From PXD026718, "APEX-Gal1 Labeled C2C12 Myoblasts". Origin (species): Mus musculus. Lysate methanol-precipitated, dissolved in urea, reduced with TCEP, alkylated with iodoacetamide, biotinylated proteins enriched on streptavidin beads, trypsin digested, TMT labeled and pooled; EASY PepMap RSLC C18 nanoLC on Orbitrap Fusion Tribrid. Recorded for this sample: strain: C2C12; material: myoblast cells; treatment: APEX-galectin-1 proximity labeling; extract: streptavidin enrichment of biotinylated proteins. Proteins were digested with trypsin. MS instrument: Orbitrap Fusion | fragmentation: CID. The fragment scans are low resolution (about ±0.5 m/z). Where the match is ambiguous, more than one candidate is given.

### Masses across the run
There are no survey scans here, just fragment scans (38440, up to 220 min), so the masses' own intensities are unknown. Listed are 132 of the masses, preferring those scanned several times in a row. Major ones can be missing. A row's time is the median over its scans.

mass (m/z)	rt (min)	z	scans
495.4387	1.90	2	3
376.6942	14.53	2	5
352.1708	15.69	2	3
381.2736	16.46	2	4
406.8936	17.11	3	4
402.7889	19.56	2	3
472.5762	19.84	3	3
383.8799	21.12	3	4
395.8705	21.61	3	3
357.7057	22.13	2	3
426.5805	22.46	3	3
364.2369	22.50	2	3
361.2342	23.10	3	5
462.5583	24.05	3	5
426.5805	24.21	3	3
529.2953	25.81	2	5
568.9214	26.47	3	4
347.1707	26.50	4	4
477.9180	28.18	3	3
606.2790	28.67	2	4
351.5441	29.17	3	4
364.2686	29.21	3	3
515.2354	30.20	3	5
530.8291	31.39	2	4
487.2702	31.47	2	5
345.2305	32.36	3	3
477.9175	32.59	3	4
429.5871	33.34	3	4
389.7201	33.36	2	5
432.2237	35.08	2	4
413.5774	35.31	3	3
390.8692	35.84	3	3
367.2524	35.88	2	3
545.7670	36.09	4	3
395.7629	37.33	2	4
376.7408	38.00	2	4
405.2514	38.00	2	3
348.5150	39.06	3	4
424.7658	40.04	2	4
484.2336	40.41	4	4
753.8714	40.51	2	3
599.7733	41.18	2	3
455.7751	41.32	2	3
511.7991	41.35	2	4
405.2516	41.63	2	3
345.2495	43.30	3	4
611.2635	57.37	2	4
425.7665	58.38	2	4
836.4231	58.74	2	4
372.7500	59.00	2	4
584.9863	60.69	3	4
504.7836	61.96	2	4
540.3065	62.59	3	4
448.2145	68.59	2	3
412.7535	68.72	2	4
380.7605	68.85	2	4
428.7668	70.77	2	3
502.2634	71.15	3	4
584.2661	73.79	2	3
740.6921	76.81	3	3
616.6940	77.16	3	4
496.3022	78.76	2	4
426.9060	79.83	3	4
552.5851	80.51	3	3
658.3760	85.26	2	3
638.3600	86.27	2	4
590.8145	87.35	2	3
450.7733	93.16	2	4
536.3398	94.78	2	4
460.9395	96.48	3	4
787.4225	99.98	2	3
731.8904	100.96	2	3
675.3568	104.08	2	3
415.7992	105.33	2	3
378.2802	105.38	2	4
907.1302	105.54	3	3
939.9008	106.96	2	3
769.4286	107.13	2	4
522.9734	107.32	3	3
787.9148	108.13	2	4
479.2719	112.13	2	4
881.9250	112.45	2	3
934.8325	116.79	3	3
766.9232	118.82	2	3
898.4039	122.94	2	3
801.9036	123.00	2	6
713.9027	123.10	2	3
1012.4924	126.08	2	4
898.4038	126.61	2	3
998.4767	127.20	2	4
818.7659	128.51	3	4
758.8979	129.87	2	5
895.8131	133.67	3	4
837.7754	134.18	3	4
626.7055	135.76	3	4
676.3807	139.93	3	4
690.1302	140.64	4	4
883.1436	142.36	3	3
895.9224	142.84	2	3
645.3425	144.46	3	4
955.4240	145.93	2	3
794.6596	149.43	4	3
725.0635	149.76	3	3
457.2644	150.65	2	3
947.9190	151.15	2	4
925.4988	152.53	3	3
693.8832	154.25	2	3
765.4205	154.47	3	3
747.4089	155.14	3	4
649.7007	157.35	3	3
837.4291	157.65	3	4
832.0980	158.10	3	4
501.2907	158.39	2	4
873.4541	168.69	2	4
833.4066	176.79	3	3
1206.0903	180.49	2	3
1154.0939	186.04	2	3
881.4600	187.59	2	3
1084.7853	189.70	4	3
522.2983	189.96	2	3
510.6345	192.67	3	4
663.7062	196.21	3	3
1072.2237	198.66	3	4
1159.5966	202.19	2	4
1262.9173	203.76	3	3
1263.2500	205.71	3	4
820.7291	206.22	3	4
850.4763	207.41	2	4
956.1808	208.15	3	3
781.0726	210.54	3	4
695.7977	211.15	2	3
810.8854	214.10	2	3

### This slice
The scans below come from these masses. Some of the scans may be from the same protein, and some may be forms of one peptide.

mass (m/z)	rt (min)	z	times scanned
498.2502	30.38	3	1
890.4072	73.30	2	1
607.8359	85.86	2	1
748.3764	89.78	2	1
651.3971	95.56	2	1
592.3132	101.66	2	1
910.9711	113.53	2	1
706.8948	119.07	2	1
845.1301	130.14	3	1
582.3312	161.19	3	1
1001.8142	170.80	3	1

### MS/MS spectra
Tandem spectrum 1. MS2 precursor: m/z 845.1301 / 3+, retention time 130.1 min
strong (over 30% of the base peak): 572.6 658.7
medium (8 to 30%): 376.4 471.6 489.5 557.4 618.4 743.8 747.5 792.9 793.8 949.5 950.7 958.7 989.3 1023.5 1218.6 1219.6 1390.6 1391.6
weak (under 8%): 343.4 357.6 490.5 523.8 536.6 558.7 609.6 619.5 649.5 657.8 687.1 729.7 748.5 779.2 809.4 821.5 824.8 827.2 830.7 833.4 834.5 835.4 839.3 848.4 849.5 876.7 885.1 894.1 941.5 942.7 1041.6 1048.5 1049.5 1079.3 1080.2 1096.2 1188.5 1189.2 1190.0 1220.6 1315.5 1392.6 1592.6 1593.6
Suggested sequence: (+229.16)-IVDRIDSDGDGLVTTEELK(+229.16) [very strong]
From: Reticulocalbin-1 (Rcn1, Q05186)
Peak assignments: 343.4 (b1) | 376.4 (y1) | 471.6 (b6²⁺) | 489.5 (y2) | 490.5 (y2+i) | 557.4 (b3) | 572.6 (b8²⁺) | 618.4 (y3) | 619.5 (y3+i) | 658.7 (b10²⁺) | 743.8 (b12²⁺) | 747.5 (y4) | 748.5 (y4+i) | 792.9 (b13²⁺) | 809.4 (b5-NH3) | 839.3 (p-H2O³⁺) | 848.4 (y5) | 849.5 (y5+i) | 894.1 (b15²⁺) | 941.5 (b6) | 949.5 (y6) | 958.7 (b16²⁺) | 989.3 (y16²⁺) | 1023.5 (b17²⁺) | 1048.5 (y7) | 1049.5 (y7+i) | 1096.2 (y18²⁺) | 1218.6 (y9) | 1219.6 (y9+i) | 1390.6 (y11) | 1391.6 (y11+i)

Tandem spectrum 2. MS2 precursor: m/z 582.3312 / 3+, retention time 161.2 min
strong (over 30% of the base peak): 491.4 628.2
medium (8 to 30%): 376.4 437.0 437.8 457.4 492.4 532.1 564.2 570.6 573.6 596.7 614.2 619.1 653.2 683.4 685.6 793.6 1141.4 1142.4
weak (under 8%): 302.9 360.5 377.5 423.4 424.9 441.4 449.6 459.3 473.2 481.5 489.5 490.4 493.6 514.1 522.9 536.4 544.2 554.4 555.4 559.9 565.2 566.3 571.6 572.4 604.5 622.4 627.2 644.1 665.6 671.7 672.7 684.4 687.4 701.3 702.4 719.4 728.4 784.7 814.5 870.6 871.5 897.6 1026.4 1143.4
Suggested sequence: EIVVLETLEDIDK(+229.16) [very strong]
From: Reticulocalbin-1 (Rcn1, Q05186)
Peak assignments: 376.4 (y1) | 377.5 (y1+i) | 423.4 (b4-H2O) | 441.4 (b4) | 481.5 (y6²⁺) | 491.4 (y2) | 492.4 (y2+i) | 532.1 (y7²⁺) | 536.4 (b5-H2O) | 554.4 (b5) | 555.4 (b5+i) | 596.7 (y8²⁺) | 604.5 (y3) | 619.1 (b11-H2O²⁺) | 628.2 (b11²⁺) | 653.2 (y9²⁺) | 683.4 (b6) | 684.4 (b6+i) | 685.6 (b12²⁺) | 719.4 (y4) | 784.7 (b7) | 897.6 (b8)

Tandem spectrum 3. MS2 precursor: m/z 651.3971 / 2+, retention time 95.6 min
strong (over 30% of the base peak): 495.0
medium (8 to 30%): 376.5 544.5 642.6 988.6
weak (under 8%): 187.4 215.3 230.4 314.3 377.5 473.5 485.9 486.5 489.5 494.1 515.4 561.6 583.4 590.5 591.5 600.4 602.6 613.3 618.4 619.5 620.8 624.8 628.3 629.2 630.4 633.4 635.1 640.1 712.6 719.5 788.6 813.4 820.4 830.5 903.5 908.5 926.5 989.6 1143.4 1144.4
Suggested sequence: TLVPATETIK(+229.16) [very strong]
From: Prosaposin (Psap, Q61207)
Peak assignments: 215.3 (b2) | 314.3 (b3) | 376.5 (y1) | 377.5 (y1+i) | 485.9 (y7-H2O²⁺) | 489.5 (y2) | 495.0 (y7²⁺) | 544.5 (y8²⁺) | 590.5 (y3) | 591.5 (y3+i) | 642.6 (p-H2O²⁺) | 712.6 (b7) | 719.5 (y4) | 926.5 (b9) | 988.6 (y7) | 989.6 (y7+i)

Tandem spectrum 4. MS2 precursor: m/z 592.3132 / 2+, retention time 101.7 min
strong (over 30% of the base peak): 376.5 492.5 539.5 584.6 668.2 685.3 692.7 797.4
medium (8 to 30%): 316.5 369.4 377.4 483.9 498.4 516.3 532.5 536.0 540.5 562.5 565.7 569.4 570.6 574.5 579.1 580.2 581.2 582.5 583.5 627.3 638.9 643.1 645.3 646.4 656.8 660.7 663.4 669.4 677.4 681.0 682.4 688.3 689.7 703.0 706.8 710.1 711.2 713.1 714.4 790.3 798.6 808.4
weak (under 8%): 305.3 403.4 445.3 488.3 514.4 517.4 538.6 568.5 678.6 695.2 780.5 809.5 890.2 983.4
Suggested sequence: ISWEEYK(+229.16) [very strong]
From: Reticulocalbin-1 (Rcn1, Q05186)
Peak assignments: 376.5 (y1) | 377.4 (y1+i) | 488.3 (a4) | 492.5 (y5²⁺) | 498.4 (b4-H2O) | 516.3 (b4) | 517.4 (b4+i) | 536.0 (y6²⁺) | 539.5 (y2) | 540.5 (y2+i) | 627.3 (b5-H2O) | 645.3 (b5) | 646.4 (b5+i) | 668.2 (y3) | 790.3 (b6-H2O) | 797.4 (y4) | 798.6 (y4+i) | 808.4 (b6) | 809.5 (b6+i) | 983.4 (y5)

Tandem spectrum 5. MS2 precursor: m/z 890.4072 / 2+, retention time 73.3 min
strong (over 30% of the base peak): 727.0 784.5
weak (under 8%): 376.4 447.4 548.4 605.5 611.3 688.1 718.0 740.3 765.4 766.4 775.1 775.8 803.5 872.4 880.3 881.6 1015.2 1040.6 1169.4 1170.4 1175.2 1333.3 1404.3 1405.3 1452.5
Suggested sequence: LVDPGEEC(+57.02)DC(+57.02)GTAK(+229.16) [very strong]
From: Disintegrin and metalloproteinase domain-containing protein 9 (Adam9, Q61072)
Peak assignments: 376.4 (y1) | 447.4 (y2) | 548.4 (y3) | 605.5 (y4) | 611.3 (b6) | 718.0 (y11-H2O²⁺) | 727.0 (y11²⁺) | 740.3 (b7) | 765.4 (y5) | 766.4 (y5+i) | 784.5 (y12²⁺) | 881.6 (p-H2O²⁺) | 1040.6 (y7) | 1169.4 (y8) | 1170.4 (y8+i) | 1404.3 (b13) | 1405.3 (b13+i)

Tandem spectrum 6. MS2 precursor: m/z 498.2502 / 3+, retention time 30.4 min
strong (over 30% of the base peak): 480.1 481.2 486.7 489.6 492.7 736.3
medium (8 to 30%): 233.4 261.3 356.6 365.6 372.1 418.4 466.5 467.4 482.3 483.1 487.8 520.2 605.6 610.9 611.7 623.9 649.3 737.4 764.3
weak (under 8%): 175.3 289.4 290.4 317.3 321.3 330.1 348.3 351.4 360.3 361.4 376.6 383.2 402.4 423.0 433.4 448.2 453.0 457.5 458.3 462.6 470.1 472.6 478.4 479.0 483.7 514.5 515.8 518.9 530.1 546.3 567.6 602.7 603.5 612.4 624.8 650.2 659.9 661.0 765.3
Suggested sequence: K(+229.16)VNSADEC(+57.02)ANR [moderate]
From: Hepatocyte growth factor (Hgf, Q08048), if the peptide is right
Peak assignments: 175.3 (y1) | 360.3 (y3) | 365.6 (b5²⁺) | 418.4 (y7²⁺) | 457.5 (b2) | 518.9 (y9²⁺) | 520.2 (y4) | 649.3 (y5) | 650.2 (y5+i) | 764.3 (y6) | 765.3 (y6+i)

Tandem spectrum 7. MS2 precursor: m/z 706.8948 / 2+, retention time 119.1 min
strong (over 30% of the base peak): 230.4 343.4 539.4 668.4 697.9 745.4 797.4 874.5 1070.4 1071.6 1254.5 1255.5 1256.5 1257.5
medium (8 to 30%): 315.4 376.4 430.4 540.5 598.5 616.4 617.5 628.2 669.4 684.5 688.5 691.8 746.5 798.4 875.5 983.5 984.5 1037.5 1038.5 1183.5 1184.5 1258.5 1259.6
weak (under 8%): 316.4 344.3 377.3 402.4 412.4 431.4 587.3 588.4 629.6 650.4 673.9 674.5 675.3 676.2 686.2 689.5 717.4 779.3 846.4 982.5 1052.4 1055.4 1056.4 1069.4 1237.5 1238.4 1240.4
Compared with scan 4, this peptide measures about 229.16 Da heavier. The peaks in common include scan 4's y1, y2, y3, y4 and y5. Moved by the same mass: that scan's b4 to 745.4, b5 to 874.5, b6 to 1037.5.
Suggested sequence: (+229.16)-ISWEEYK(+229.16) [very strong]
From: Reticulocalbin-1 (Rcn1, Q05186)
Peak assignments: 315.4 (a1) | 343.4 (b1) | 376.4 (y1) | 377.3 (y1+i) | 402.4 (a2) | 412.4 (b2-H2O) | 430.4 (b2) | 431.4 (b2+i) | 539.4 (y2) | 540.5 (y2+i) | 588.4 (a3) | 598.5 (b3-H2O) | 616.4 (b3) | 617.5 (b3+i) | 650.4 (y3-H2O) | 668.4 (y3) | 669.4 (y3+i) | 697.9 (p-H2O²⁺) | 717.4 (a4) | 745.4 (b4) | 746.5 (b4+i) | 779.3 (y4-H2O) | 797.4 (y4) | 798.4 (y4+i) | 874.5 (b5) | 875.5 (b5+i) | 983.5 (y5) | 984.5 (y5+i) | 1037.5 (b6) | 1038.5 (b6+i) | 1070.4 (y6) | 1071.6 (y6+i)

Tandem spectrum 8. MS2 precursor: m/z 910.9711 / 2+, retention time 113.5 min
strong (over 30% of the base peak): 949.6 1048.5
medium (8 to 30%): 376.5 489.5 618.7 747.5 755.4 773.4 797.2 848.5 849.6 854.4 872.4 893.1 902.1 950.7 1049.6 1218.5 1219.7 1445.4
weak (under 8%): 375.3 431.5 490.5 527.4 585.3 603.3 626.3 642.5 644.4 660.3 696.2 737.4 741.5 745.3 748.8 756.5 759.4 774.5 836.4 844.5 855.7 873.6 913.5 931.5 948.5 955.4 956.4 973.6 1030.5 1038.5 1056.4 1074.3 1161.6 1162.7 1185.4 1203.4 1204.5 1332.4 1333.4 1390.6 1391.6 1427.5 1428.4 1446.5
Compared with scan 1, this peptide measures about 712.44 Da lighter. Recurring here: scan 1's y1, y2, y4, y5, y6, y7 and y9.
Suggested sequence: IDSDGDGLVTTEELK(+229.16) [very strong]
From: Reticulocalbin-1 (Rcn1, Q05186)
Peak assignments: 376.5 (y1) | 489.5 (y2) | 490.5 (y2+i) | 585.3 (b6-H2O) | 603.3 (b6) | 660.3 (b7) | 696.2 (y11²⁺) | 747.5 (y4) | 755.4 (b8-H2O) | 756.5 (b8-H2O+i) | 773.4 (b8) | 774.5 (b8+i) | 797.2 (y13²⁺) | 844.5 (a9) | 848.5 (y5) | 849.6 (y5+i) | 854.4 (b9-H2O or y14²⁺) | 872.4 (b9) | 873.6 (b9+i) | 902.1 (p-H2O²⁺) | 931.5 (y6-H2O) | 949.6 (y6) | 950.7 (y6+i) | 955.4 (b10-H2O) | 956.4 (b10-H2O+i) | 973.6 (b10) | 1048.5 (y7) | 1049.6 (y7+i) | 1056.4 (b11-H2O) | 1161.6 (y8) | 1162.7 (y8+i) | 1203.4 (b12) | 1204.5 (b12+i) | 1218.5 (y9) | 1219.7 (y9+i)

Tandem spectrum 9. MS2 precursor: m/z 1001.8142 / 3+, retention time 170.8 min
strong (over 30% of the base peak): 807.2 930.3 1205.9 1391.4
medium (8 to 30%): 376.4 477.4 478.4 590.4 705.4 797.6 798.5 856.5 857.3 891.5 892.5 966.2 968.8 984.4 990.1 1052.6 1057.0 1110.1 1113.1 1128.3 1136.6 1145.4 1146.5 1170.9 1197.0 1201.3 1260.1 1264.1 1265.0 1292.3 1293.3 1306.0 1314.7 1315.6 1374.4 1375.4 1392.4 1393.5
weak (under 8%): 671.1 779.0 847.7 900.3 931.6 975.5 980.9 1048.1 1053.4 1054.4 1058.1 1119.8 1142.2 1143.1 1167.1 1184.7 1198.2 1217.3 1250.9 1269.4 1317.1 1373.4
Suggested sequence: EEILDNWNMFVGSQATNYGEDLTK(+229.16) [very strong]
From: Reticulocalbin-1 (Rcn1, Q05186)
Peak assignments: 376.4 (y1) | 477.4 (y2) | 478.4 (y2+i) | 590.4 (y3) | 671.1 (y10²⁺) | 705.4 (y4) | 807.2 (y13²⁺) | 856.5 (y14²⁺) | 891.5 (y6) | 892.5 (y6+i) | 900.3 (b7) | 930.3 (y15²⁺) | 975.5 (b17²⁺) | 1048.1 (b18-H2O²⁺) | 1052.6 (y17²⁺) | 1054.4 (y7) | 1057.0 (b18²⁺) | 1128.3 (b9-NH3) | 1136.6 (y18-H2O²⁺) | 1145.4 (b9 or y18²⁺) | 1260.1 (y20²⁺) | 1264.1 (b22²⁺) | 1269.4 (y9) | 1292.3 (b10) | 1293.3 (b10+i) | 1314.7 (b23²⁺) | 1391.4 (b11) | 1392.4 (b11+i)

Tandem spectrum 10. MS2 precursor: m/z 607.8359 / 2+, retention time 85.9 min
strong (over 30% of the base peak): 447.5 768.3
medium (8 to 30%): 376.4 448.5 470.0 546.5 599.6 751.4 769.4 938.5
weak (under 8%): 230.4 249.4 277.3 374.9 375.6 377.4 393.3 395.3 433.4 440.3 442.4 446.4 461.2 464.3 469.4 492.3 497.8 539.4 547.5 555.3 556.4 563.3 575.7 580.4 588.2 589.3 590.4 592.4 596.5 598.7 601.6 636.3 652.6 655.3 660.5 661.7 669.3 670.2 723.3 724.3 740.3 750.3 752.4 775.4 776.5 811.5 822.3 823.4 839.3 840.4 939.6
Suggested sequence: YIYDNVAK(+229.16) [very strong]
From: Reticulocalbin-1 (Rcn1, Q05186)
Peak assignments: 277.3 (b2) | 376.4 (y1) | 377.4 (y1+i) | 440.3 (b3) | 447.5 (y2) | 448.5 (y2+i) | 470.0 (y6²⁺) | 546.5 (y3) | 547.5 (y3+i) | 555.3 (b4) | 556.4 (b4+i) | 660.5 (y4) | 661.7 (y4+i) | 669.3 (b5) | 670.2 (b5+i) | 740.3 (a6) | 751.4 (b6-NH3) | 752.4 (b6-NH3+i) | 768.3 (b6) | 769.4 (b6+i) | 775.4 (y5) | 776.5 (y5+i) | 822.3 (b7-NH3) | 823.4 (b7-NH3+i) | 839.3 (b7) | 840.4 (b7+i) | 938.5 (y6) | 939.6 (y6+i)

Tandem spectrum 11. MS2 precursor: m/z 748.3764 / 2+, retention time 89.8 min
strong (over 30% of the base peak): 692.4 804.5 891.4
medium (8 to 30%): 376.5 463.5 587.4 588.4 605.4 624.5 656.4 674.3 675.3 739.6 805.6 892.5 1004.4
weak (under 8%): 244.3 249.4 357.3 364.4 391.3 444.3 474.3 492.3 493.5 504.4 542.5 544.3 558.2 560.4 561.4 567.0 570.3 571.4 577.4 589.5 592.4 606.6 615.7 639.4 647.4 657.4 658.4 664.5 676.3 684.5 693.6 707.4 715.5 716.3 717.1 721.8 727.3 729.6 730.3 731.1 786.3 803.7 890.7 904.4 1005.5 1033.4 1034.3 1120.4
Suggested sequence: TFDQLSPDESK(+229.16) [very strong]
From: Reticulocalbin-1 (Rcn1, Q05186)
Peak assignments: 364.4 (b3) | 376.5 (y1) | 463.5 (y2) | 492.3 (b4) | 493.5 (b4+i) | 567.0 (y8²⁺) | 577.4 (a5) | 587.4 (b5-H2O) | 592.4 (y3) | 605.4 (b5) | 606.6 (b5+i) | 624.5 (y9²⁺) | 664.5 (a6) | 674.3 (b6-H2O) | 692.4 (b6) | 707.4 (y4) | 739.6 (p-H2O²⁺) | 804.5 (y5) | 805.6 (y5+i) | 891.4 (y6) | 892.5 (y6+i) | 1004.4 (y7) | 1005.5 (y7+i) | 1033.4 (b9) | 1034.3 (b9+i) | 1120.4 (b10)

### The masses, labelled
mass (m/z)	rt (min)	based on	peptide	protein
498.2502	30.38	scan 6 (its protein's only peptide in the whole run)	K(+229.16)VNSADEC(+57.02)ANR (uncertain)	Hgf, if the peptide is right (rests on one peptide)
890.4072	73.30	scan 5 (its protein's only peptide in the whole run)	LVDPGEEC(+57.02)DC(+57.02)GTAK(+229.16)	Adam9 (rests on one peptide)
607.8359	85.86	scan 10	YIYDNVAK(+229.16)	Rcn1
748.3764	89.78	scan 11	TFDQLSPDESK(+229.16)	Rcn1
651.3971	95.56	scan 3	TLVPATETIK(+229.16)	Psap
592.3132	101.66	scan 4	ISWEEYK(+229.16)	Rcn1
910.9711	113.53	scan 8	IDSDGDGLVTTEELK(+229.16)	Rcn1
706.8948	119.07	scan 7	(+229.16)-ISWEEYK(+229.16)	Rcn1
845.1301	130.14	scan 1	(+229.16)-IVDRIDSDGDGLVTTEELK(+229.16)	Rcn1
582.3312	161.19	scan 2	EIVVLETLEDIDK(+229.16)	Rcn1
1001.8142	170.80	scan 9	EEILDNWNMFVGSQATNYGEDLTK(+229.16)	Rcn1

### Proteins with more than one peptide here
- Scans 1, 2, 4, 7, 8, 9, 10 and 11: 7 peptides of Reticulocalbin-1 (Rcn1, Q05186). These scans cover residues 65-75, 81-99, 109-116, 129-135, 199-211 and 297-320 of its 325 residues.